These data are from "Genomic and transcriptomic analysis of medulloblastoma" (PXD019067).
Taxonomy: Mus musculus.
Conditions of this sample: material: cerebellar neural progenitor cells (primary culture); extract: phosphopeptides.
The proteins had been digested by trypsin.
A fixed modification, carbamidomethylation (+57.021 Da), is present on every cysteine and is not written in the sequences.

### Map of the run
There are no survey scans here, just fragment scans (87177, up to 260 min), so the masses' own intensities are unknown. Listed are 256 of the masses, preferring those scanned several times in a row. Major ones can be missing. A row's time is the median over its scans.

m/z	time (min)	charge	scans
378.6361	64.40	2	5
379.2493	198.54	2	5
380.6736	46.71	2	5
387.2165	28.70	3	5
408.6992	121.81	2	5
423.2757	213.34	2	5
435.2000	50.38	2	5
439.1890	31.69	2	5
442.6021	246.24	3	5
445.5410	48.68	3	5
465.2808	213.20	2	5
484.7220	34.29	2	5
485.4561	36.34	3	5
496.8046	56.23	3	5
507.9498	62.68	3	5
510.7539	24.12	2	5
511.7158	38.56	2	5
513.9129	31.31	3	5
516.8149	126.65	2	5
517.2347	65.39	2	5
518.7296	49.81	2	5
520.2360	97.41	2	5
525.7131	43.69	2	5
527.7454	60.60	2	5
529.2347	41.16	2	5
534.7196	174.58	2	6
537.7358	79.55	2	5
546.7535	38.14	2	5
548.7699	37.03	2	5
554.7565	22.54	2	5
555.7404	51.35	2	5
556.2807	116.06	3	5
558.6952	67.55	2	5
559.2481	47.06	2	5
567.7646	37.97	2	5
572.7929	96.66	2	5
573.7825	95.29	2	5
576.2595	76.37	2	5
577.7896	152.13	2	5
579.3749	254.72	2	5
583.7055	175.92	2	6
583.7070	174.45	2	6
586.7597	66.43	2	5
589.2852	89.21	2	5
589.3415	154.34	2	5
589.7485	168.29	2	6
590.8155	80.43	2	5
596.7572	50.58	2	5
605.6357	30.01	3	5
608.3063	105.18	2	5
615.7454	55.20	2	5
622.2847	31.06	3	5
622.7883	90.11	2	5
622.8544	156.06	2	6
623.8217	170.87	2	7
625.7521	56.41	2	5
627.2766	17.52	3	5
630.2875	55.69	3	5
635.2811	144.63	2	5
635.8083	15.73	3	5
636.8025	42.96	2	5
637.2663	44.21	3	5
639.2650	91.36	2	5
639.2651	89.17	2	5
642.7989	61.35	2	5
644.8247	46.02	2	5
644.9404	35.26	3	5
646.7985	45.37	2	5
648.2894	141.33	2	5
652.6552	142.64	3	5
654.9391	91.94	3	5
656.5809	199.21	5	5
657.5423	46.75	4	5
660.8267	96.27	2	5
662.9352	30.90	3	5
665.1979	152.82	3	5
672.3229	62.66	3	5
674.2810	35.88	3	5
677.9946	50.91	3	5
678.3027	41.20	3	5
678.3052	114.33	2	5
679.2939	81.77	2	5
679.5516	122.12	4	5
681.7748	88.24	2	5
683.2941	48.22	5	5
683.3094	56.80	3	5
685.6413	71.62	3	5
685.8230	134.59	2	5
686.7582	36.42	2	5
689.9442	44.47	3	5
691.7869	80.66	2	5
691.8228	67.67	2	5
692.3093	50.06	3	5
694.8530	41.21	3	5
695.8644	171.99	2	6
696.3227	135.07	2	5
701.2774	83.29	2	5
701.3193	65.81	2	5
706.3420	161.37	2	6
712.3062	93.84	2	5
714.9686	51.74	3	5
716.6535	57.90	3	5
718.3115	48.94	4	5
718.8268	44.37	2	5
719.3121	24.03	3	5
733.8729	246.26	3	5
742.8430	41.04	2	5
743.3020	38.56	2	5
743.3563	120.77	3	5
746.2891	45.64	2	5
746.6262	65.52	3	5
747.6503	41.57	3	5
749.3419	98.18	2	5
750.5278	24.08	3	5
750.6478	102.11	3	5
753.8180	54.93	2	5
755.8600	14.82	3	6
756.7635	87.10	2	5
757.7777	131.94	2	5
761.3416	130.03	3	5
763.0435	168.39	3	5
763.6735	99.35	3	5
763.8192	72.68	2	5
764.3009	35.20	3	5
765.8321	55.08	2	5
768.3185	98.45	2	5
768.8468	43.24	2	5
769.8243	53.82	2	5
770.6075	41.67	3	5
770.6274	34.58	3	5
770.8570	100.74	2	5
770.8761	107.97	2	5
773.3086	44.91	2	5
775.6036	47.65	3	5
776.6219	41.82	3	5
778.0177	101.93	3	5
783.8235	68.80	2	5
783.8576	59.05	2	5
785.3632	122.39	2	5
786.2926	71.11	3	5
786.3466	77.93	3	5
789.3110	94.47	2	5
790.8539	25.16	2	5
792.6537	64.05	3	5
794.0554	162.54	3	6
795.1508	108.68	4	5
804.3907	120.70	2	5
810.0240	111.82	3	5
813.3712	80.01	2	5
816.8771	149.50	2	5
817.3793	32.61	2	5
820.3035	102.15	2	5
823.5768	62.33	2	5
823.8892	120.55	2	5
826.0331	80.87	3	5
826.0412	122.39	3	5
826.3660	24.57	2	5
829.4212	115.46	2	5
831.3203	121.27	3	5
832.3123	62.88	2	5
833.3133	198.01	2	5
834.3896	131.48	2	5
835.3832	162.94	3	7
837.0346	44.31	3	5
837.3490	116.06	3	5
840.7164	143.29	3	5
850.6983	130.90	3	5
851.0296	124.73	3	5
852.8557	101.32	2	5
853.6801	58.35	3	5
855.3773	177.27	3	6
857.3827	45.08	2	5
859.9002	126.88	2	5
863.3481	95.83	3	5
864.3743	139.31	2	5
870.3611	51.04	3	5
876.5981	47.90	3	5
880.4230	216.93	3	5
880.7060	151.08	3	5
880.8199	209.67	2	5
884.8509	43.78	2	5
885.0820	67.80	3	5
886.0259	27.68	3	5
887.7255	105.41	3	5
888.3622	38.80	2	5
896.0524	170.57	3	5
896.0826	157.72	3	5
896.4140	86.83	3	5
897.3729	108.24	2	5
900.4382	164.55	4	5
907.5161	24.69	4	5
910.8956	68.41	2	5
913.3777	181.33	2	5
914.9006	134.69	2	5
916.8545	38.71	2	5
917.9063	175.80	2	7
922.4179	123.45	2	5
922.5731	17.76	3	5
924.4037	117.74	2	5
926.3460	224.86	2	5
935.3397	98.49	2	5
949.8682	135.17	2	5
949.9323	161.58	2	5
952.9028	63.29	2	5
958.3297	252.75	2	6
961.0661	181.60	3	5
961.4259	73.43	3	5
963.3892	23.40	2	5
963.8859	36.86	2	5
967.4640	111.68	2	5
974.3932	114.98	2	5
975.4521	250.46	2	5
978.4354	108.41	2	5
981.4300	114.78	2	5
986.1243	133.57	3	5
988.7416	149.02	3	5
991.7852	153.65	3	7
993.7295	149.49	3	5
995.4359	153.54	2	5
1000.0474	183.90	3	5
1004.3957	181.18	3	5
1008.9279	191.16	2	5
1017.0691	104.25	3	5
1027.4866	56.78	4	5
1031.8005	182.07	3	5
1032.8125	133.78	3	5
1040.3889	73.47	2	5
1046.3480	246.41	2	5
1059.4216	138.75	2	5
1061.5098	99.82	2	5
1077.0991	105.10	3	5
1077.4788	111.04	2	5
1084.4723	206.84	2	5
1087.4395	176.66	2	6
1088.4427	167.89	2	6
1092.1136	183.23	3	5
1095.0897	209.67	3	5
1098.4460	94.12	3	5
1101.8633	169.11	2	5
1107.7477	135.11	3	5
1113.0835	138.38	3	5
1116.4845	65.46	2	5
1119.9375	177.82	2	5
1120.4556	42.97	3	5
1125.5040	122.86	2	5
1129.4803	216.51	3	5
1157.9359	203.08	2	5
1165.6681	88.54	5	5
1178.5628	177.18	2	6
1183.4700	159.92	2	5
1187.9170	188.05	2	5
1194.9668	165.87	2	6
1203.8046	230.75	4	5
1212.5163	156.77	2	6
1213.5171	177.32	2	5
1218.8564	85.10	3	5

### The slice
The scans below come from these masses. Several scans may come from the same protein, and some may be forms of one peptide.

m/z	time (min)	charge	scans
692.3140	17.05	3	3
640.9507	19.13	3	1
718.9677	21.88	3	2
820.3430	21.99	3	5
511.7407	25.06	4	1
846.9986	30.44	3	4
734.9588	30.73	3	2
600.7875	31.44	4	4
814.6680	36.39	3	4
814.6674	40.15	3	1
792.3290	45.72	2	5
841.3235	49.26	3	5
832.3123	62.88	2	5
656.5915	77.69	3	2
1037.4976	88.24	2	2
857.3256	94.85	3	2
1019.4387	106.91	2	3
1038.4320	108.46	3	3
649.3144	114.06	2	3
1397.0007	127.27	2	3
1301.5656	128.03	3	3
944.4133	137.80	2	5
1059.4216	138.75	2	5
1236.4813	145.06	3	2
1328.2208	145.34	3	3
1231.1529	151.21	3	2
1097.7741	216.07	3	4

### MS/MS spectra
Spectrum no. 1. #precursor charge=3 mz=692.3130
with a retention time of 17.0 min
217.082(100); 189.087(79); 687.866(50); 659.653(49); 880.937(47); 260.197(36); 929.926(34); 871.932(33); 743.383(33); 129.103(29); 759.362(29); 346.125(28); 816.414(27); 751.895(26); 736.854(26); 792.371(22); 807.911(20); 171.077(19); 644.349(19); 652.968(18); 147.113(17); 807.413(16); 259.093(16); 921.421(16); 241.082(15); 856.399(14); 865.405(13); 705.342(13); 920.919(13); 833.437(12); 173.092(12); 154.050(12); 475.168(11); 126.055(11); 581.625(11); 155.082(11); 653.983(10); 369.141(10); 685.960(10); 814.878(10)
ID: SEEEQSS[Phospho]ASVKKDETNVK (0.50); alternatively SEEEQSSAS[Phospho]VKKDETNVK (0.35); alternatively something unlisted (0.15)
Annotated peaks, taking the likeliest candidate:
m/z 129.103: y1-H2O
m/z 147.113: y1
m/z 189.087: a2
m/z 217.082: b2
m/z 241.082: internal EE-H2O
m/z 259.093: internal EE
m/z 346.125: b3
m/z 475.168: b4
m/z 644.349: y12-H3PO4 2+
m/z 659.653: precursor-H3PO4 3+
m/z 687.866: y13-H3PO4 2+
m/z 705.342: y6
m/z 736.854: y13 2+
m/z 751.895: y14-H3PO4 2+
m/z 792.371: y14-NH3 2+
m/z 816.414: y7-NH3
m/z 833.437: y7
m/z 856.399: y15-H2O 2+
m/z 865.405: y15 2+
m/z 880.937: y16-H3PO4 2+
m/z 920.919: y16-H2O 2+
m/z 921.421: y16-NH3 2+
m/z 929.926: y16 2+

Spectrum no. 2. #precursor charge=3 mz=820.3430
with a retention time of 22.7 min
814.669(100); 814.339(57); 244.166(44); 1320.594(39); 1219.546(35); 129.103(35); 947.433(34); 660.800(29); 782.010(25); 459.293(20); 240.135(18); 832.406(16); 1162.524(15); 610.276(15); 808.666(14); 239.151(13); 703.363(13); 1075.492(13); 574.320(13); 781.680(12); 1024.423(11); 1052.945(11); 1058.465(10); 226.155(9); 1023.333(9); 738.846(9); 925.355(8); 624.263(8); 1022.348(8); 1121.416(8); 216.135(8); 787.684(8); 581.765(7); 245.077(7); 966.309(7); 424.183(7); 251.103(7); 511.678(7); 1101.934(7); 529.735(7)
ID: QKS[Phospho]DAEEDGVTGSQDEEDSKPK (0.99)
Annotated peaks:
m/z 129.103: y1-H2O
m/z 216.135: internal SK
m/z 226.155: y2-H2O
m/z 239.151: b2-H2O
m/z 240.135: b2-NH3
m/z 244.166: y2
m/z 245.077: internal ED
m/z 459.293: y4
m/z 511.678: b9-H2O 2+
m/z 529.735: y9-NH3 2+
m/z 574.320: y5
m/z 581.765: y10 2+
m/z 610.276: y11 2+
m/z 660.800: y12 2+
m/z 703.363: y6
m/z 738.846: y14 2+
m/z 787.684: precursor-H3PO4 3+
m/z 814.339: precursor-H2O 3+
m/z 814.669: precursor-NH3 3+
m/z 832.406: y7
m/z 947.433: y8
m/z 966.309: b8-NH3
m/z 1022.348: b9-H2O
m/z 1023.333: b9-NH3
m/z 1052.945: y20-H3PO4 2+
m/z 1058.465: y9-NH3
m/z 1075.492: y9
m/z 1101.934: y20 2+
m/z 1121.416: b10-H2O
m/z 1162.524: y10
m/z 1219.546: y11
m/z 1320.594: y12

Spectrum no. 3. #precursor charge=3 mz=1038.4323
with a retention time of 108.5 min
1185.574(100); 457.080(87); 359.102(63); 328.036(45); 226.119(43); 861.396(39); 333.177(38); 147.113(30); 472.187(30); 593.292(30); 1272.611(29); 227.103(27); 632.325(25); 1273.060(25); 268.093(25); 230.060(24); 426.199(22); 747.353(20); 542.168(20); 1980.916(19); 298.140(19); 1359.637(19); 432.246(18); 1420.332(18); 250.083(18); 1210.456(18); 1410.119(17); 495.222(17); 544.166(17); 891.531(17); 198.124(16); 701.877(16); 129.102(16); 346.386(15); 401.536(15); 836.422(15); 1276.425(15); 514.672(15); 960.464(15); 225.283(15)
ID: S[Phospho]CELPAEQSQCTGPESSPQVNDAEVGEK (0.99)
Annotated peaks:
m/z 129.102: y1-H2O
m/z 147.113: y1
m/z 198.124: internal PQ-CO
m/z 226.119: internal PQ
m/z 227.103: internal PE
m/z 230.060: b2-H3PO4
m/z 298.140: internal PAE
m/z 328.036: b2
m/z 333.177: y3
m/z 359.102: b3-H3PO4
m/z 426.199: internal PAEQ
m/z 432.246: y4
m/z 457.080: b3
m/z 472.187: b4-H3PO4
m/z 593.292: y11 2+
m/z 632.325: y6
m/z 747.353: y7
m/z 861.396: y8
m/z 960.464: y9
m/z 1185.574: y11
m/z 1210.456: b10
m/z 1272.611: y12
m/z 1359.637: y13

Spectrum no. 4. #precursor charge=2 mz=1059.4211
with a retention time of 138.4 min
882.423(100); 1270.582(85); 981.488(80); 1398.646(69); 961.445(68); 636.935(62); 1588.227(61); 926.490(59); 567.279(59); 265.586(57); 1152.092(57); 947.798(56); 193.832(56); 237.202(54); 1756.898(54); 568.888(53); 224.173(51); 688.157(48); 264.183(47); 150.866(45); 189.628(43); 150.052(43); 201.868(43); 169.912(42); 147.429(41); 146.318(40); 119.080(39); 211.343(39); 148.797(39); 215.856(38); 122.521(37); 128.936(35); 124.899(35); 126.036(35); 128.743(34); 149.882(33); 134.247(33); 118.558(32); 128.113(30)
ID: T[Phospho]GS[Phospho]NISGASSDVSLDEQYK (0.55); alternatively TGS[Phospho]NIS[Phospho]GASSDVSLDEQYK (0.20); alternatively T[Phospho]GSNIS[Phospho]GASSDVSLDEQYK (0.15)
Annotated peaks, taking the likeliest candidate:
m/z 567.279: y4
m/z 882.423: y7
m/z 981.488: y8
m/z 1270.582: y11
m/z 1398.646: y13

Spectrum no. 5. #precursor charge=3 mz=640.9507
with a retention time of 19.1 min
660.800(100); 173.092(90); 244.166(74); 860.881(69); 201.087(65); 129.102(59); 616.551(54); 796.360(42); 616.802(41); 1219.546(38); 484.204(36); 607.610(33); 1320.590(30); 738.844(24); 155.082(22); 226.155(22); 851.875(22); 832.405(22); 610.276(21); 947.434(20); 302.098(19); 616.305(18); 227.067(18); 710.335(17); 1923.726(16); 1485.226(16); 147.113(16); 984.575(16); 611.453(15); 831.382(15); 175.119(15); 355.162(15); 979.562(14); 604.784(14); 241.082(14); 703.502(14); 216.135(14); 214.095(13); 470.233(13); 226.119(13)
Compared with scan 2, the neutral mass is about 538.18 Da lighter. Recurring here: scan 2's y2, y7, y8, y11, y11 2+, y12, y12 2+ and y14 2+.
ID: AEEDGVTGSQDEEDSKPK (0.99)
Annotated peaks:
m/z 129.102: y1-H2O
m/z 147.113: y1
m/z 173.092: a2
m/z 201.087: b2
m/z 216.135: internal SK
m/z 226.155: y2-H2O
m/z 244.166: y2
m/z 302.098: internal EDG
m/z 610.276: y11 2+
m/z 660.800: y12 2+
m/z 710.335: y13 2+
m/z 738.844: y14 2+
m/z 796.360: y15 2+
m/z 832.405: y7
m/z 851.875: y16-H2O 2+
m/z 860.881: y16 2+
m/z 947.434: y8
m/z 1219.546: y11
m/z 1320.590: y12

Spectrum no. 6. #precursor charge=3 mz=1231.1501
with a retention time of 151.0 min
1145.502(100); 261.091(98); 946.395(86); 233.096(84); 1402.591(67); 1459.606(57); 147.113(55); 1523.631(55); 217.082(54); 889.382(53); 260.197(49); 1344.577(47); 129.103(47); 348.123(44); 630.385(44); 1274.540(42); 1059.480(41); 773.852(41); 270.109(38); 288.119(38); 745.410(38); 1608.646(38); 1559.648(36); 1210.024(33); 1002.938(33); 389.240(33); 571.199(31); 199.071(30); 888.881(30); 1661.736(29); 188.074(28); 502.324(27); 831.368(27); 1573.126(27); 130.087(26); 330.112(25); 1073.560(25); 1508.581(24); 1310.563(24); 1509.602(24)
ID: MESEAGADDS[Phospho]AEEGDLLDDDDNEDRGDDQLELK (0.99)
Annotated peaks:
m/z 129.103: y1-H2O
m/z 130.087: y1-NH3
m/z 147.113: y1
m/z 199.071: internal ES-H2O
m/z 217.082: internal ES
m/z 233.096: a2
m/z 260.197: y2
m/z 261.091: b2
m/z 270.109: internal SEA-H2O
m/z 288.119: internal SEA
m/z 330.112: b3-H2O
m/z 348.123: b3
m/z 389.240: y3
m/z 502.324: y4
m/z 630.385: y5
m/z 745.410: y6
m/z 773.852: y13 2+
m/z 831.368: y14 2+
m/z 888.881: y15 2+
m/z 889.382: y15 2+ isotope
m/z 946.395: y16 2+
m/z 1002.938: y17 2+
m/z 1059.480: y18 2+
m/z 1073.560: y9
m/z 1145.502: y20 2+
m/z 1210.024: y21 2+
m/z 1274.540: y22 2+
m/z 1344.577: y24-H3PO4 2+
m/z 1459.606: y26-H3PO4 2+
m/z 1508.581: y26 2+
m/z 1523.631: y28-H3PO4 2+
m/z 1661.736: y14

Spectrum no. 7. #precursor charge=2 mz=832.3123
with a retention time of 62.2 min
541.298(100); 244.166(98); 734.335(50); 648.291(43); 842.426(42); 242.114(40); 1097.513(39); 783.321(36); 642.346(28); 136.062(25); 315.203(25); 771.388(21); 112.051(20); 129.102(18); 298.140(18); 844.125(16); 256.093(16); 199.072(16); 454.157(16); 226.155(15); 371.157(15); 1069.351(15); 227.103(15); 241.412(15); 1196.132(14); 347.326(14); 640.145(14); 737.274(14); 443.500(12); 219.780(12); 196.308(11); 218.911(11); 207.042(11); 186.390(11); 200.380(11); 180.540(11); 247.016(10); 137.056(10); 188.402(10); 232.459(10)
ID: T[Phospho]ASEGS[Phospho]EAETPEAPK (0.60); alternatively TAS[Phospho]EGS[Phospho]EAETPEAPK (0.40)
Annotated peaks, taking the likeliest candidate:
m/z 129.102: y1-H2O
m/z 226.155: y2-H2O
m/z 227.103: internal PE
m/z 242.114: b3-H3PO4
m/z 244.166: y2
m/z 298.140: internal PEA
m/z 315.203: y3
m/z 371.157: b4-H3PO4
m/z 541.298: y5
m/z 642.346: y6
m/z 771.388: y7
m/z 783.321: precursor-H3PO4 2+
m/z 842.426: y8
m/z 1097.513: y11-H3PO4

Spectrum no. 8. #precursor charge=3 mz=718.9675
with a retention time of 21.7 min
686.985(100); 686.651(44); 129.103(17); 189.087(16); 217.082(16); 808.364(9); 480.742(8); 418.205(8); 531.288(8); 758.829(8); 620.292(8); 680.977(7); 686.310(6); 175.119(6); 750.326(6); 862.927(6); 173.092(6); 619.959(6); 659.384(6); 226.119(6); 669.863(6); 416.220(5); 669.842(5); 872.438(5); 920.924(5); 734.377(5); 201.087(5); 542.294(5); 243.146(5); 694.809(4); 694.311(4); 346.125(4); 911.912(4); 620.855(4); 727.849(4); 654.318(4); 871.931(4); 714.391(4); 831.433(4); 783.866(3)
ID: SEEEQSSAS[Phospho]VKKDET[Phospho]NVK (0.20); alternatively SEEEQS[Phospho]SASVKKDET[Phospho]NVK (0.20); alternatively SEEEQSS[Phospho]ASVKKDET[Phospho]NVK (0.15); alternatively SEEEQS[Phospho]SAS[Phospho]VKKDETNVK (0.10); alternatively something unlisted (0.35)
Annotated peaks, taking the likeliest candidate:
m/z 129.103: y1-H2O
m/z 189.087: a2
m/z 217.082: b2
m/z 346.125: b3
m/z 686.310: precursor-H3PO4 3+
m/z 694.311: b13-H3PO4 2+
m/z 694.809: b13-H3PO4 2+ isotope
m/z 727.849: y13-H3PO4 2+
m/z 758.829: b14-H3PO4 2+
m/z 920.924: y16-H3PO4 2+

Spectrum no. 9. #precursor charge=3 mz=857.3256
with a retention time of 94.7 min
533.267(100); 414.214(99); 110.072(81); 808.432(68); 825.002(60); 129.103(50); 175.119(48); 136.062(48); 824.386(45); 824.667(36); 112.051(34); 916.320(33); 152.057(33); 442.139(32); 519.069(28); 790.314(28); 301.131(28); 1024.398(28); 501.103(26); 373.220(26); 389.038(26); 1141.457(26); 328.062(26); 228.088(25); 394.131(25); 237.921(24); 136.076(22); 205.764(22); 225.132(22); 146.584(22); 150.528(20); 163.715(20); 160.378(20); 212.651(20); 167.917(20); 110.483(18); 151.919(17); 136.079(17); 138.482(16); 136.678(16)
ID: unidentified

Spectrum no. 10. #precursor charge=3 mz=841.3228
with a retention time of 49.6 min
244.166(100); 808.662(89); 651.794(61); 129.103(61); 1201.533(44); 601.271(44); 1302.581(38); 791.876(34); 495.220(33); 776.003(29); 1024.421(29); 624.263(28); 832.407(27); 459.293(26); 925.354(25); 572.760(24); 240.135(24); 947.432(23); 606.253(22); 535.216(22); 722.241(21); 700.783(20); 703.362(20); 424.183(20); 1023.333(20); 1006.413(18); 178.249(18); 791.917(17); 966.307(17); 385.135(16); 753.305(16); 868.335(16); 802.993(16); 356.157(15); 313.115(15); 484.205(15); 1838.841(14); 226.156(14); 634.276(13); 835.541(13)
Compared with scan 2, this peptide measures about 62.94 Da heavier. Recurring here: scan 2's y2, y4, y6, y7 and y8.
ID: [Gln->pyro-Glu]-QKS[Phospho]DAEEDGVTGS[Phospho]QDEEDSKPK (0.99)
Annotated peaks:
m/z 129.103: y1-H2O
m/z 226.156: y2-H2O
m/z 240.135: b2
m/z 244.166: y2
m/z 424.183: b4-H3PO4
m/z 459.293: y4
m/z 495.220: b5-H3PO4
m/z 572.760: y10-H3PO4 2+
m/z 601.271: y11-H3PO4 2+
m/z 624.263: b6-H3PO4
m/z 651.794: y12-H3PO4 2+
m/z 700.783: y12 2+
m/z 703.362: y6
m/z 722.241: b6
m/z 753.305: b7-H3PO4
m/z 808.662: precursor-H3PO4 3+
m/z 832.407: y7
m/z 868.335: b8-H3PO4
m/z 925.354: b9-H3PO4
m/z 947.432: y8
m/z 966.307: b8
m/z 1023.333: b9
m/z 1024.421: b10-H3PO4
m/z 1201.533: y11-H3PO4
m/z 1302.581: y12-H3PO4

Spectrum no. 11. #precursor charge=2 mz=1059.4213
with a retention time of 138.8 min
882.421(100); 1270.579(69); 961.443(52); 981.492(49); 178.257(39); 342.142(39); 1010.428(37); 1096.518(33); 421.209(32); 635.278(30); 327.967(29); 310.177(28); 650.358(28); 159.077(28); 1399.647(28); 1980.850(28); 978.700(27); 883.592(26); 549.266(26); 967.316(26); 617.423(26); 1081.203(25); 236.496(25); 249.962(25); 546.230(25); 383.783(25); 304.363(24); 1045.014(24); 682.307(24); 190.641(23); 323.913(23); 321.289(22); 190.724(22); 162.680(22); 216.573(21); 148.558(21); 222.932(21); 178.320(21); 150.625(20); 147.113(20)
ID: TGS[Phospho]NIS[Phospho]GASSDVSLDEQYK (0.90); alternatively T[Phospho]GSNIS[Phospho]GASSDVSLDEQYK (0.05)
Annotated peaks, taking the likeliest candidate:
m/z 147.113: y1
m/z 159.077: b2
m/z 310.177: y2
m/z 342.142: b4-H3PO4
m/z 421.209: y3-NH3
m/z 549.266: y4-H2O
m/z 682.307: y5
m/z 882.421: y7
m/z 981.492: y8
m/z 1010.428: precursor-H3PO4 2+
m/z 1096.518: y9
m/z 1270.579: y11

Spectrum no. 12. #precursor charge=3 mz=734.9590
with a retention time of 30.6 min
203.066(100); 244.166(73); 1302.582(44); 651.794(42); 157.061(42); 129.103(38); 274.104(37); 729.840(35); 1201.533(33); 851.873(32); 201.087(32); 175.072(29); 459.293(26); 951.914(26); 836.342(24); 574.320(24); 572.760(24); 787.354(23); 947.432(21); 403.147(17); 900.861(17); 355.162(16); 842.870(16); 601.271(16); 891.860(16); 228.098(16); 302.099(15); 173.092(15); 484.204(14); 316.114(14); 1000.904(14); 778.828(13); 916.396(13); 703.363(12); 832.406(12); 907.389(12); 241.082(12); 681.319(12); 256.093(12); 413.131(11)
Relative to scan 2, the neutral mass is about 256.15 Da lighter. Shared peaks include that scan's y2, y4, y5, y6, y7 and y8.
ID: SDAEEDGVTGS[Phospho]QDEEDSKPK (0.99)
Annotated peaks:
m/z 129.103: y1-H2O
m/z 173.092: internal AE-CO
m/z 175.072: a2
m/z 201.087: internal AE
m/z 203.066: b2
m/z 244.166: y2
m/z 256.093: b3-H2O
m/z 274.104: b3
m/z 302.099: internal EDG
m/z 316.114: internal DAE
m/z 403.147: b4
m/z 459.293: y4
m/z 572.760: y10-H3PO4 2+
m/z 574.320: y5
m/z 601.271: y11-H3PO4 2+
m/z 651.794: y12-H3PO4 2+
m/z 703.363: y6
m/z 729.840: y14-H3PO4 2+
m/z 778.828: y14 2+
m/z 787.354: y15-H3PO4 2+
m/z 832.406: y7
m/z 836.342: y15 2+
m/z 851.873: y16-H3PO4 2+
m/z 891.860: y16-H2O 2+
m/z 900.861: y16 2+
m/z 916.396: y17-H3PO4 2+
m/z 947.432: y8
m/z 951.914: y18-H3PO4 2+
m/z 1000.904: y18 2+
m/z 1201.533: y11-H3PO4
m/z 1302.582: y12-H3PO4

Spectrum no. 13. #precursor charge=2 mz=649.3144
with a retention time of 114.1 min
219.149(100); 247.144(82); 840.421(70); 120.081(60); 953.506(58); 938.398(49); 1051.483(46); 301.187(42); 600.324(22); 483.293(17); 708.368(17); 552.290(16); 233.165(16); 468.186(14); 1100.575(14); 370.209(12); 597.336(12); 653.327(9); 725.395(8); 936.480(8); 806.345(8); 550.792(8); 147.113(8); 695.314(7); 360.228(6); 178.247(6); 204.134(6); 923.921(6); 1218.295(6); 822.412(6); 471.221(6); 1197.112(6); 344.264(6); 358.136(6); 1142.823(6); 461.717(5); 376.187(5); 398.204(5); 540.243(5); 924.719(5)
ID: VFIDQNLS[Phospho]PGK (0.99)
Annotated peaks:
m/z 120.081: F immonium
m/z 147.113: y1
m/z 204.134: y2
m/z 219.149: a2
m/z 247.144: b2
m/z 301.187: y3
m/z 358.136: internal DQN
m/z 360.228: b3
m/z 370.209: y4-H3PO4
m/z 376.187: internal FID
m/z 468.186: y4
m/z 471.221: internal IDQN
m/z 483.293: y5-H3PO4
m/z 550.792: y10-H3PO4 2+
m/z 597.336: y6-H3PO4
m/z 600.324: precursor-H3PO4 2+
m/z 695.314: y6
m/z 725.395: y7-H3PO4
m/z 806.345: y7-NH3
m/z 840.421: y8-H3PO4
m/z 938.398: y8
m/z 953.506: y9-H3PO4
m/z 1051.483: y9
m/z 1100.575: y10-H3PO4

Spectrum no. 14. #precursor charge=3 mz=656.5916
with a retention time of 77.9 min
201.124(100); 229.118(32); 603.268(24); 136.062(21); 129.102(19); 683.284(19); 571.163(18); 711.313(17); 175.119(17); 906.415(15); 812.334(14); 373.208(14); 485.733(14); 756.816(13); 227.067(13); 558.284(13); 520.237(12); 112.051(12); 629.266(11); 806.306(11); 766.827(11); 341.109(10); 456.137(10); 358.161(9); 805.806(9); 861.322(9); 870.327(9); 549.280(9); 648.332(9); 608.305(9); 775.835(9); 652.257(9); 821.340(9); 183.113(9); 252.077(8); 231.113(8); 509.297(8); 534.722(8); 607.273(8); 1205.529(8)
ID: DLEFCS[Phospho]TEEEKETDR (0.75); alternatively DLEFCST[Phospho]EEEKETDR (0.25)
Annotated peaks, taking the likeliest candidate:
m/z 175.119: y1
m/z 201.124: a2
m/z 229.118: b2
m/z 358.161: b3
m/z 520.237: y4
m/z 603.268: y10-H3PO4 2+
m/z 648.332: y5
m/z 652.257: y10 2+
m/z 683.284: y11-H3PO4 2+
m/z 756.816: y12-H3PO4 2+
m/z 805.806: y12 2+
m/z 806.306: y12 2+ isotope
m/z 821.340: y13-H3PO4 2+
m/z 861.322: y13-H2O 2+
m/z 870.327: y13 2+
m/z 906.415: y7
m/z 1205.529: y10-H3PO4

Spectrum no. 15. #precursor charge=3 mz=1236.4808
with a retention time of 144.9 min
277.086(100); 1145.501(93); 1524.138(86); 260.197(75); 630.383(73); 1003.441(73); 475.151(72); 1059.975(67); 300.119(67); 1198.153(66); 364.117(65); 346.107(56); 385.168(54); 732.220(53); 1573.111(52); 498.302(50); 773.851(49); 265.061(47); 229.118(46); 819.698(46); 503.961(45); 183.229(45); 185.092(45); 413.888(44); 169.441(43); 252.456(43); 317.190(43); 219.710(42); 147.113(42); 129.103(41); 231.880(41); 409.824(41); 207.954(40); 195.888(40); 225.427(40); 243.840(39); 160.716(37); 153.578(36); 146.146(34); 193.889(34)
ID: M[Oxidation]ESEAGADDS[Phospho]AEEGDLLDDDDNEDRGDDQLELK (0.50); alternatively M[Oxidation]ES[Phospho]EAGADDSAEEGDLLDDDDNEDRGDDQLELK (0.10); alternatively something unlisted (0.40)
Annotated peaks, taking the likeliest candidate:
m/z 129.103: y1-H2O
m/z 147.113: y1
m/z 260.197: y2
m/z 277.086: b2
m/z 300.119: b3-CH4SO
m/z 346.107: b3-H2O
m/z 364.117: b3
m/z 475.151: b4-H2O
m/z 630.383: y5
m/z 773.851: y13 2+
m/z 1145.501: y20 2+

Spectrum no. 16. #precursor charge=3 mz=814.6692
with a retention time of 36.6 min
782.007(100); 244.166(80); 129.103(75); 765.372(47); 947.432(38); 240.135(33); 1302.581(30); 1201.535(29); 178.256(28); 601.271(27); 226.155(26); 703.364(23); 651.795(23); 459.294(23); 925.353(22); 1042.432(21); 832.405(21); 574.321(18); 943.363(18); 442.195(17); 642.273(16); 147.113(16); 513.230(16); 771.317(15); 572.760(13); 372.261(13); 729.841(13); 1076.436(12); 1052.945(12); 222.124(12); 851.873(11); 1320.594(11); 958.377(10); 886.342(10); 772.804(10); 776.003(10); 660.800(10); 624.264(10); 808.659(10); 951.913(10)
Relative to scan 10, the neutral mass is about 79.96 Da lighter. The peaks in common include that scan's b2, y2, y4, y6, y7 and y8. Moved by the same mass: scan 10's b6 to 642.273, b8 to 886.342, b9 to 943.363.
ID: [Gln->pyro-Glu]-QKSDAEEDGVTGS[Phospho]QDEEDSKPK (0.98)
Annotated peaks:
m/z 129.103: y1-H2O
m/z 147.113: y1
m/z 222.124: b2-H2O
m/z 226.155: y2-H2O
m/z 240.135: b2
m/z 244.166: y2
m/z 372.261: y3
m/z 442.195: b4
m/z 459.294: y4
m/z 513.230: b5
m/z 572.760: y10-H3PO4 2+
m/z 574.321: y5
m/z 601.271: y11-H3PO4 2+
m/z 624.264: b6-H2O
m/z 642.273: b6
m/z 651.795: y12-H3PO4 2+
m/z 703.364: y6
m/z 729.841: y14-H3PO4 2+
m/z 771.317: b7
m/z 782.007: precursor-H3PO4 3+
m/z 808.659: precursor-H2O 3+
m/z 832.405: y7
m/z 851.873: y16-H3PO4 2+
m/z 886.342: b8
m/z 925.353: b9-H2O
m/z 943.363: b9
m/z 947.432: y8
m/z 951.913: y18-H3PO4 2+
m/z 1042.432: b10
m/z 1052.945: y20-H3PO4 2+
m/z 1201.535: y11-H3PO4
m/z 1302.581: y12-H3PO4

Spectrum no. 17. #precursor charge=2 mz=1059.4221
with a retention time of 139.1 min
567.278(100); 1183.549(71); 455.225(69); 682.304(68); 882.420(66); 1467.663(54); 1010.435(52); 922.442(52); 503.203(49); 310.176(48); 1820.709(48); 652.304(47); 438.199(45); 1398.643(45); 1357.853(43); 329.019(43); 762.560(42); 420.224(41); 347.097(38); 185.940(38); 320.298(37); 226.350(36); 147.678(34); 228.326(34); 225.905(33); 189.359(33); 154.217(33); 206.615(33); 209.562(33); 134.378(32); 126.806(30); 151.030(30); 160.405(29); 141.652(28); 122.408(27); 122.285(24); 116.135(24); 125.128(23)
The same precursor as scan 11 and at about the same time. Shared peaks include scan 11's y2, y5 and y7.
ID: TGS[Phospho]NIS[Phospho]GASSDVSLDEQYK (0.60); alternatively T[Phospho]GSNIS[Phospho]GASSDVSLDEQYK (0.20); alternatively something unlisted (0.20)
Annotated peaks, taking the likeliest candidate:
m/z 310.176: y2
m/z 420.224: y3-H2O
m/z 455.225: b5-H3PO4
m/z 567.278: y4
m/z 682.304: y5
m/z 882.420: y7
m/z 1010.435: precursor-H3PO4 2+
m/z 1183.549: y10
m/z 1398.643: y13
m/z 1467.663: y14-H3PO4

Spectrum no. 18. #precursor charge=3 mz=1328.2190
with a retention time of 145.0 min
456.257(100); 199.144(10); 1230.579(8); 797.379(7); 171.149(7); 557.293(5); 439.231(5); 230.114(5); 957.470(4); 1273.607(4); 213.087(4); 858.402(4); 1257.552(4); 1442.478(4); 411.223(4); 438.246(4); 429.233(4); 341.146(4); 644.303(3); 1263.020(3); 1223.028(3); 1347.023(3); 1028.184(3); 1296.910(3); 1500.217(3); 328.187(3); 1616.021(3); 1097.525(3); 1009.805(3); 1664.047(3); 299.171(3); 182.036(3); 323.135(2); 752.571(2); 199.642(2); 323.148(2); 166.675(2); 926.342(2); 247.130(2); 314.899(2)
ID: VVETQWDVSSAASPES[Phospho]PEECARPEEPAS[Phospho]PEDPPSR (0.50); alternatively VVETQWDVSSAAS[Phospho]PESPEECARPEEPAS[Phospho]PEDPPSR (0.30); alternatively something unlisted (0.20)
Annotated peaks, taking the likeliest candidate:
m/z 171.149: a2
m/z 199.144: b2
m/z 213.087: internal DP
m/z 230.114: internal TQ
m/z 328.187: b3
m/z 411.223: b4-H2O
m/z 429.233: b4
m/z 438.246: y4-H2O
m/z 439.231: y4-NH3
m/z 456.257: y4
m/z 557.293: b5
m/z 797.379: y7
m/z 858.402: b7
m/z 957.470: b8
m/z 1263.020: y22-H3PO4 2+
m/z 1273.607: b12

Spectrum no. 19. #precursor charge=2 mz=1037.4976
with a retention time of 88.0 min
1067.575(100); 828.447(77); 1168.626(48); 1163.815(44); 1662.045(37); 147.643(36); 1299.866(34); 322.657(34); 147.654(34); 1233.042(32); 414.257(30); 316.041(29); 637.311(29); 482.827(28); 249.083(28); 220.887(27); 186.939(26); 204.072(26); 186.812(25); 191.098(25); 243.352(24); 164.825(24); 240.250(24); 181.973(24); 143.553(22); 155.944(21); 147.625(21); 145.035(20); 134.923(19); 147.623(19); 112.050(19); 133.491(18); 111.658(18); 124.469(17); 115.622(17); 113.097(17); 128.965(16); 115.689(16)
ID: AASAAGAS[Phospho]PAATPAAPESGTIPK (0.55); alternatively something unlisted (0.45)
Annotated peaks:
m/z 828.447: y8
m/z 1067.575: y11
m/z 1168.626: y12

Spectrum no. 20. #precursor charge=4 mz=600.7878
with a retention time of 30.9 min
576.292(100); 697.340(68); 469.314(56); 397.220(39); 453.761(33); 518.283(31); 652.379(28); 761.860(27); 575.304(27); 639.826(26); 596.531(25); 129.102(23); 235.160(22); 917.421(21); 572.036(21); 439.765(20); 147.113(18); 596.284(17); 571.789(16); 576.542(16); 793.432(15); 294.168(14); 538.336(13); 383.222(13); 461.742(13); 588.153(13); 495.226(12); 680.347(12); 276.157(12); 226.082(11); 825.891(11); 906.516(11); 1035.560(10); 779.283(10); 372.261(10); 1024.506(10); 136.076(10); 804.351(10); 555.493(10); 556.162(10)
ID: no confident match

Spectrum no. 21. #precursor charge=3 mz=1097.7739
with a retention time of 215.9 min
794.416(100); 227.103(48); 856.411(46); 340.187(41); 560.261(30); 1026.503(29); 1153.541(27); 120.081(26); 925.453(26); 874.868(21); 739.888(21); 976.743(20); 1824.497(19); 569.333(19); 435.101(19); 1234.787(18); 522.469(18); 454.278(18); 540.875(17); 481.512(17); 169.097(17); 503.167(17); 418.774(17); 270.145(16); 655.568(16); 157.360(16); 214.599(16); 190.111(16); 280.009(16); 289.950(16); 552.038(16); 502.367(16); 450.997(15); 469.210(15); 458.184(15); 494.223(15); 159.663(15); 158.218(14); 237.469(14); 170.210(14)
ID: GDM[Oxidation]S[Phospho]DEDDENEFFDAPEIITMPENLGHK (0.60); alternatively something unlisted (0.40)
Annotated peaks:
m/z 120.081: F immonium
m/z 340.187: internal PEI
m/z 454.278: y4
m/z 739.888: y13 2+
m/z 794.416: y7
m/z 925.453: y8
m/z 1026.503: y9

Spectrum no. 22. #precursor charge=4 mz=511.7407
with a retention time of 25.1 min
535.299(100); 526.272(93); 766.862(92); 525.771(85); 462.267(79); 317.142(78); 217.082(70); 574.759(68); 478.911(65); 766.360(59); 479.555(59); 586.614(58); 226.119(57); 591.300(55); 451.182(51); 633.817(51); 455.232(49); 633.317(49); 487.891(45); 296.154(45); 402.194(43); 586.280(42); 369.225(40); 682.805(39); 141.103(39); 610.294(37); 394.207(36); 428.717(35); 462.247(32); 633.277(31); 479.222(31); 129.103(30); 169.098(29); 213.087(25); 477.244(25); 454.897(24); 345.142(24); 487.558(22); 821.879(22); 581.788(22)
ID: TDAPQPDVKDEEGKEEEK (0.90)
Annotated peaks:
m/z 129.103: y1-H2O
m/z 217.082: b2
m/z 586.280: y15 3+
m/z 586.614: y15 3+ isotope
m/z 633.277: b17 3+
m/z 682.805: b13-H2O 2+
m/z 766.360: y13 2+
m/z 766.862: y13 2+ isotope
m/z 821.879: y14-NH3 2+

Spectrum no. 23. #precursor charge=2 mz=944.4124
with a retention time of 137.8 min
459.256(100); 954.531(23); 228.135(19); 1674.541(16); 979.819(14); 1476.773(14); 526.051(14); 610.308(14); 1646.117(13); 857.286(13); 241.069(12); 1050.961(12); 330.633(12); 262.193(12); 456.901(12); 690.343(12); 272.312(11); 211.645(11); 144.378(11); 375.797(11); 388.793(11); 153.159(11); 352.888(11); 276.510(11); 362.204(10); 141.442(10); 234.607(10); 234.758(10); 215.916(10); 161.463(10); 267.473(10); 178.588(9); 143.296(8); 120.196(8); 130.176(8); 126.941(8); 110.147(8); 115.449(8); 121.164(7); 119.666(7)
ID: NLAT[Phospho]SADT[Phospho]PPSTIPGTGK (0.25); alternatively NLATS[Phospho]ADT[Phospho]PPSTIPGTGK (0.25); alternatively NLAT[Phospho]S[Phospho]ADTPPSTIPGTGK (0.10); alternatively something unlisted (0.40)
Annotated peaks, taking the likeliest candidate:
m/z 228.135: b2
m/z 362.204: y4
m/z 459.256: y5
m/z 954.531: y10

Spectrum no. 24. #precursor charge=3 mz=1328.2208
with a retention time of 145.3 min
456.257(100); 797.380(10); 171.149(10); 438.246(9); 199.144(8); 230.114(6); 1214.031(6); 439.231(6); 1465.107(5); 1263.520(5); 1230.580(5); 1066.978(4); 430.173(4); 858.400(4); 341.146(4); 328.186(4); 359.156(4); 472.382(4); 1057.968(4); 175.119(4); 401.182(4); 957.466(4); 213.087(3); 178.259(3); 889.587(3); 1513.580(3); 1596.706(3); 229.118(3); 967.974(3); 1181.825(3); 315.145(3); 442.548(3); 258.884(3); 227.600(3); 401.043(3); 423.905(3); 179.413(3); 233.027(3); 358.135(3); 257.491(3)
ID: VVETQWDVSSAAS[Phospho]PESPEECARPEEPAS[Phospho]PEDPPSR (0.20); alternatively VVETQWDVSSAASPES[Phospho]PEECARPEEPAS[Phospho]PEDPPSR (0.15); alternatively VVETQWDVSS[Phospho]AASPESPEECARPEEPAS[Phospho]PEDPPSR (0.10); alternatively VVETQWDVS[Phospho]SAASPESPEECARPEEPAS[Phospho]PEDPPSR (0.05); alternatively something unlisted (0.50)
Annotated peaks, taking the likeliest candidate:
m/z 171.149: a2
m/z 175.119: y1
m/z 199.144: b2
m/z 213.087: internal DP
m/z 229.118: internal VE
m/z 230.114: internal TQ
m/z 315.145: internal QW
m/z 328.186: b3
m/z 341.146: internal ETQ-H2O
m/z 359.156: internal ETQ
m/z 401.182: internal WDV
m/z 430.173: internal QWD
m/z 438.246: y4-H2O
m/z 439.231: y4-NH3
m/z 456.257: y4
m/z 797.380: y7
m/z 858.400: b7
m/z 957.466: b8
m/z 1263.520: y22-NH3 2+
m/z 1513.580: y27 2+

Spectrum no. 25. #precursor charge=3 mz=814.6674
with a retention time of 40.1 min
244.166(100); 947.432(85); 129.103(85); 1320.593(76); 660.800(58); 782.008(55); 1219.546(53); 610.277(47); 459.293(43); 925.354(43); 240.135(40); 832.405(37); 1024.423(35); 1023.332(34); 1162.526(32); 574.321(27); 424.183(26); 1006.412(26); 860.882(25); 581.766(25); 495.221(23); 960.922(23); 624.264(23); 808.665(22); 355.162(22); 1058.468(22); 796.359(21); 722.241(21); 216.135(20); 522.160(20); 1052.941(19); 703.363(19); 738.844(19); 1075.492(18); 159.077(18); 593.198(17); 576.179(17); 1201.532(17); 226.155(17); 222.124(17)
Same precursor as scan 16, but 4 min later. A modification may sit on another residue here, which would move the fragments between the two sites. Recurring here: scan 16's b2, y2, y4, y5, y6, y7 and y8.
ID: [Gln->pyro-Glu]-QKS[Phospho]DAEEDGVTGSQDEEDSKPK (0.99)
Annotated peaks:
m/z 129.103: y1-H2O
m/z 159.077: internal TG
m/z 216.135: internal SK
m/z 222.124: b2-H2O
m/z 226.155: y2-H2O
m/z 240.135: b2
m/z 244.166: y2
m/z 424.183: b4-H3PO4
m/z 459.293: y4
m/z 495.221: b5-H3PO4
m/z 522.160: b4
m/z 574.321: y5
m/z 581.766: y10 2+
m/z 593.198: b5
m/z 610.277: y11 2+
m/z 624.264: b6-H3PO4
m/z 660.800: y12 2+
m/z 703.363: y6
m/z 722.241: b6
m/z 738.844: y14 2+
m/z 782.008: precursor-H3PO4 3+
m/z 796.359: y15 2+
m/z 808.665: precursor-H2O 3+
m/z 832.405: y7
m/z 860.882: y16 2+
m/z 925.354: b9-H3PO4
m/z 947.432: y8
m/z 960.922: y18 2+
m/z 1023.332: b9
m/z 1024.423: b10-H3PO4
m/z 1052.941: y20-H3PO4 2+
m/z 1058.468: y9-NH3
m/z 1075.492: y9
m/z 1162.526: y10
m/z 1201.532: y11-H2O
m/z 1219.546: y11
m/z 1320.593: y12

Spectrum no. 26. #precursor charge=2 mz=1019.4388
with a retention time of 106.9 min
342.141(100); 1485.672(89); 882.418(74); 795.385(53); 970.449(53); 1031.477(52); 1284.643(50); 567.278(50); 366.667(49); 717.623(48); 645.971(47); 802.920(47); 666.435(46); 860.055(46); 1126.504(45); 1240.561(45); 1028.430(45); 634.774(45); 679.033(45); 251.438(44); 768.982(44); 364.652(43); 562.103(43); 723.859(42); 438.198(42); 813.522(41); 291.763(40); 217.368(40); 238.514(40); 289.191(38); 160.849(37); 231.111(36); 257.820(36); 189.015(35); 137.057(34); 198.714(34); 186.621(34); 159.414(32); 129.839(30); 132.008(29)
ID: TGS[Phospho]NISGASSDVSLDEQYK (0.45); alternatively T[Phospho]GSNISGASSDVSLDEQYK (0.40); alternatively something unlisted (0.15)
Annotated peaks, taking the likeliest candidate:
m/z 342.141: b4-H3PO4
m/z 567.278: y4
m/z 795.385: y6
m/z 882.418: y7
m/z 970.449: precursor-H3PO4 2+
m/z 1485.672: y14

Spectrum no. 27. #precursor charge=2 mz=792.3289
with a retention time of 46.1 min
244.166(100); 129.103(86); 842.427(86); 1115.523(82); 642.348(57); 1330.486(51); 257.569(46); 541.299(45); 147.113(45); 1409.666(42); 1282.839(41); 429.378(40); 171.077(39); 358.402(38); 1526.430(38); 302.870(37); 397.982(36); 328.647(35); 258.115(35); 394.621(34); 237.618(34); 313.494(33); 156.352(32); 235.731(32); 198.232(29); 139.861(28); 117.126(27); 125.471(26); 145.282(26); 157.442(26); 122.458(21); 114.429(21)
ID: T[Phospho]ASEGSEAETPEAPK (0.60); alternatively TAS[Phospho]EGSEAETPEAPK (0.30)
Annotated peaks, taking the likeliest candidate:
m/z 129.103: y1-H2O
m/z 147.113: y1
m/z 244.166: y2
m/z 541.299: y5
m/z 642.348: y6
m/z 842.427: y8
m/z 1115.523: y11

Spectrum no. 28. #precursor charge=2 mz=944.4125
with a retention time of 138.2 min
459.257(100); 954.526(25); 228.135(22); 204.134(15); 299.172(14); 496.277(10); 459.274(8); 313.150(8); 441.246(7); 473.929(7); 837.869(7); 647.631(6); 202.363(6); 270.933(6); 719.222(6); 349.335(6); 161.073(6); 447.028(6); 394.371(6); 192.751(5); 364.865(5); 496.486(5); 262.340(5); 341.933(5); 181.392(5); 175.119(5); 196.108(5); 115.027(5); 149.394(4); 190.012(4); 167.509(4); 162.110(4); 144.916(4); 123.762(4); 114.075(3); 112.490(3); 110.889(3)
ID: NLATS[Phospho]ADT[Phospho]PPSTIPGTGK (0.55); alternatively NLAT[Phospho]SADT[Phospho]PPSTIPGTGK (0.25); alternatively NLAT[Phospho]S[Phospho]ADTPPSTIPGTGK (0.05)
Annotated peaks, taking the likeliest candidate:
m/z 204.134: y2
m/z 228.135: b2
m/z 299.172: b3
m/z 313.150: internal PGTG
m/z 441.246: y5-H2O
m/z 459.257: y5
m/z 496.277: internal PPSTI
m/z 954.526: y10

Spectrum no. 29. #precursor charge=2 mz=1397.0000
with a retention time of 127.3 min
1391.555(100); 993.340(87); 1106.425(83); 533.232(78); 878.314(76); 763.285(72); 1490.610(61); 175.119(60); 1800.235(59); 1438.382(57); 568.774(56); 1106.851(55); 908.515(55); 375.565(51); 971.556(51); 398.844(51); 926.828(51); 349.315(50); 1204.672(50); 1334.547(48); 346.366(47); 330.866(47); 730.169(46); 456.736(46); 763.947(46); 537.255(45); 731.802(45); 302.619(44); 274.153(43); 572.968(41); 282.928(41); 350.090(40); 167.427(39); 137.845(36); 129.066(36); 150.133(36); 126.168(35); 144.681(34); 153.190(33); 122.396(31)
ID: MES[Phospho]EAGADDSAEEGDLLDDDDNEDR (0.50); alternatively MESEAGADDS[Phospho]AEEGDLLDDDDNEDR (0.40)
Annotated peaks, taking the likeliest candidate:
m/z 175.119: y1
m/z 533.232: y4
m/z 763.285: y6
m/z 878.314: y7
m/z 993.340: y8
m/z 1106.425: y9
m/z 1334.547: y11
m/z 1391.555: y12

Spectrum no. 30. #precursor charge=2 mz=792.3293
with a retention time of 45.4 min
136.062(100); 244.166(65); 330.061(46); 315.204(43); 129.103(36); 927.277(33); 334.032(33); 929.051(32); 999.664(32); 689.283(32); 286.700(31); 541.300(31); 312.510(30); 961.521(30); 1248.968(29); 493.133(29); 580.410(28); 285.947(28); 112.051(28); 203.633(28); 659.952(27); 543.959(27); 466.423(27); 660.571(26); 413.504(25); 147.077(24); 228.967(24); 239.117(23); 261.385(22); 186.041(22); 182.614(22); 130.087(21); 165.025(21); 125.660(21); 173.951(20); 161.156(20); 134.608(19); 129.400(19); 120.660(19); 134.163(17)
ID: TASEGSEAET[Phospho]PEAPK (0.30); alternatively TASEGS[Phospho]EAETPEAPK (0.10); alternatively TAS[Phospho]EGSEAETPEAPK (0.10); alternatively T[Phospho]ASEGSEAETPEAPK (0.05); alternatively something unlisted (0.45)
Annotated peaks, taking the likeliest candidate:
m/z 129.103: y1-H2O
m/z 130.087: y1-NH3
m/z 244.166: y2
m/z 315.204: y3
m/z 541.300: y5

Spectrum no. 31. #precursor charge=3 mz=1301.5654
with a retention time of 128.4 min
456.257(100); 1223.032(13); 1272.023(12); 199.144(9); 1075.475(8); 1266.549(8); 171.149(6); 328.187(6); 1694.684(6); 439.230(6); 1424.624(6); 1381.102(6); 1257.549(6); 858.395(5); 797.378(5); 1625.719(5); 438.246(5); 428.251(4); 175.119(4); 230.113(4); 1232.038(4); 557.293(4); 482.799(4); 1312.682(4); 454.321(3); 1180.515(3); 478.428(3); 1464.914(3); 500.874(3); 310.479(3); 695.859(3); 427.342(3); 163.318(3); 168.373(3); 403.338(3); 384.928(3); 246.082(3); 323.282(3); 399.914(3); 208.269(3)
ID: VVETQWDVSSAASPES[Phospho]PEECARPEEPASPEDPPSR (0.80); alternatively VVETQWDVSSAASPESPEECARPEEPAS[Phospho]PEDPPSR (0.10)
Annotated peaks, taking the likeliest candidate:
m/z 171.149: a2
m/z 175.119: y1
m/z 199.144: b2
m/z 230.113: internal TQ
m/z 328.187: b3
m/z 438.246: y4-H2O
m/z 439.230: y4-NH3
m/z 456.257: y4
m/z 557.293: b5
m/z 797.378: y7
m/z 858.395: b7
m/z 1075.475: y19 2+
m/z 1223.032: y22-H3PO4 2+
m/z 1266.549: y23-H3PO4 2+
m/z 1272.023: y22 2+
m/z 1381.102: y26-H3PO4 2+
m/z 1424.624: y27-H3PO4 2+

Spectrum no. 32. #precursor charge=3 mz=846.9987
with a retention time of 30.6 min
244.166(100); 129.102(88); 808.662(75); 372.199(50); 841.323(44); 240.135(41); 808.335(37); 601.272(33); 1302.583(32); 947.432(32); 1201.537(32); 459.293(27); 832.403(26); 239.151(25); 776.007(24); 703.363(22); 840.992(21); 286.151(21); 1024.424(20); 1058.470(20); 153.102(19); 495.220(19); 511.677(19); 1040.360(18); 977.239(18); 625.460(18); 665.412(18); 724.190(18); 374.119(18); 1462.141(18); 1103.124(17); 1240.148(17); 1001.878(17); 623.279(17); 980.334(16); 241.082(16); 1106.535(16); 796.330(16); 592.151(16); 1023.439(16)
Against scan 2, the neutral mass is about 79.97 Da heavier. Shared peaks include scan 2's y2, y4, y6, y7 and y8.
ID: QKS[Phospho]DAEEDGVTGS[Phospho]QDEEDSKPK (0.85); alternatively something unlisted (0.15)
Annotated peaks:
m/z 129.102: y1-H2O
m/z 239.151: b2-H2O
m/z 240.135: b2-NH3
m/z 244.166: y2
m/z 374.119: internal EED
m/z 459.293: y4
m/z 511.677: b9-H2O 2+
m/z 601.272: y11-H3PO4 2+
m/z 703.363: y6
m/z 832.403: y7
m/z 840.992: precursor-H2O 3+
m/z 841.323: precursor-NH3 3+
m/z 947.432: y8
m/z 1040.360: b9
m/z 1058.470: y9-NH3
m/z 1201.537: y11-H3PO4
m/z 1302.583: y12-H3PO4

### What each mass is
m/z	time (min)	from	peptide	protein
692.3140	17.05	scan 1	SEEEQSS[Phospho]ASVKKDETNVK (site uncertain)	Hnrnpc
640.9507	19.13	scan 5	AEEDGVTGSQDEEDSKPK	Canx
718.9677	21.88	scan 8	SEEEQSSAS[Phospho]VKKDET[Phospho]NVK (only a guess)	Hnrnpc, if the peptide is right
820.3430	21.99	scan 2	QKS[Phospho]DAEEDGVTGSQDEEDSKPK	Canx
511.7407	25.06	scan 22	TDAPQPDVKDEEGKEEEK	Canx
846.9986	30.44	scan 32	QKS[Phospho]DAEEDGVTGS[Phospho]QDEEDSKPK	Canx
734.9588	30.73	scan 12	SDAEEDGVTGS[Phospho]QDEEDSKPK	Canx
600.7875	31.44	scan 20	unknown	-
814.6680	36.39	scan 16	[Gln->pyro-Glu]-QKSDAEEDGVTGS[Phospho]QDEEDSKPK	Canx
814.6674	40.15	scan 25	[Gln->pyro-Glu]-QKS[Phospho]DAEEDGVTGSQDEEDSKPK	Canx
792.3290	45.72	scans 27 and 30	T[Phospho]ASEGSEAETPEAPK (site uncertain)	Larp7
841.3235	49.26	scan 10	[Gln->pyro-Glu]-QKS[Phospho]DAEEDGVTGS[Phospho]QDEEDSKPK	Canx
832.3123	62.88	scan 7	T[Phospho]ASEGS[Phospho]EAETPEAPK (site uncertain)	Larp7
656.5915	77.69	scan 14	DLEFCS[Phospho]TEEEKETDR (site uncertain)	Larp7
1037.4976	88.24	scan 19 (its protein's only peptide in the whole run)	AASAAGAS[Phospho]PAATPAAPESGTIPK (uncertain)	Agps, if the peptide is right (rests on one peptide)
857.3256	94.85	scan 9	unknown	-
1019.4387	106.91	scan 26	TGS[Phospho]NISGASSDVSLDEQYK (site uncertain)	Osbp
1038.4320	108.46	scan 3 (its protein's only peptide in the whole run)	S[Phospho]CELPAEQSQCTGPESSPQVNDAEVGEK	Chm (rests on one peptide)
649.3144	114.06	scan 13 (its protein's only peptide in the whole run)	VFIDQNLS[Phospho]PGK	Tfdp1 (rests on one peptide)
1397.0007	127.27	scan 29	MES[Phospho]EAGADDSAEEGDLLDDDDNEDR (site uncertain)	Hnrnpc
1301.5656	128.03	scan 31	VVETQWDVSSAASPES[Phospho]PEECARPEEPASPEDPPSR (site uncertain)	Kbtbd11
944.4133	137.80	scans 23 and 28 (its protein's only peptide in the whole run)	NLATS[Phospho]ADT[Phospho]PPSTIPGTGK (site uncertain)	Smg1 (rests on one peptide)
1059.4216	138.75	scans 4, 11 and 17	TGS[Phospho]NIS[Phospho]GASSDVSLDEQYK (site uncertain)	Osbp
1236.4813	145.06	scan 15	M[Oxidation]ESEAGADDS[Phospho]AEEGDLLDDDDNEDRGDDQLELK (only a guess)	Hnrnpc, if the peptide is right
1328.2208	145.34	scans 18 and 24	VVETQWDVSSAASPES[Phospho]PEECARPEEPAS[Phospho]PEDPPSR (uncertain)	Kbtbd11, if the peptide is right
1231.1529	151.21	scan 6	MESEAGADDS[Phospho]AEEGDLLDDDDNEDRGDDQLELK	Hnrnpc
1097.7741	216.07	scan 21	GDM[Oxidation]S[Phospho]DEDDENEFFDAPEIITMPENLGHK (uncertain)	Osbp, if the peptide is right

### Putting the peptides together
- Scans 1, 6 and 29: 3 peptides of Heterogeneous nuclear ribonucleoproteins C1/C2 (Hnrnpc, Q9Z204). These scans cover residues 241-291 of its 313 residues. Scans 8 and 15 may belong here too.
- Scans 2, 5, 10, 12, 16, 22, 25 and 32: 4 peptides of Calnexin (Canx, P35564). These scans cover residues 518-535 and 551-572 of its 591 residues.
- Scans 7, 14 and 27: 2 peptides of La-related protein 7 (Larp7, Q05CL8). These scans cover residues 251-265 and 329-343 of its 570 residues. Scan 30 may belong here too.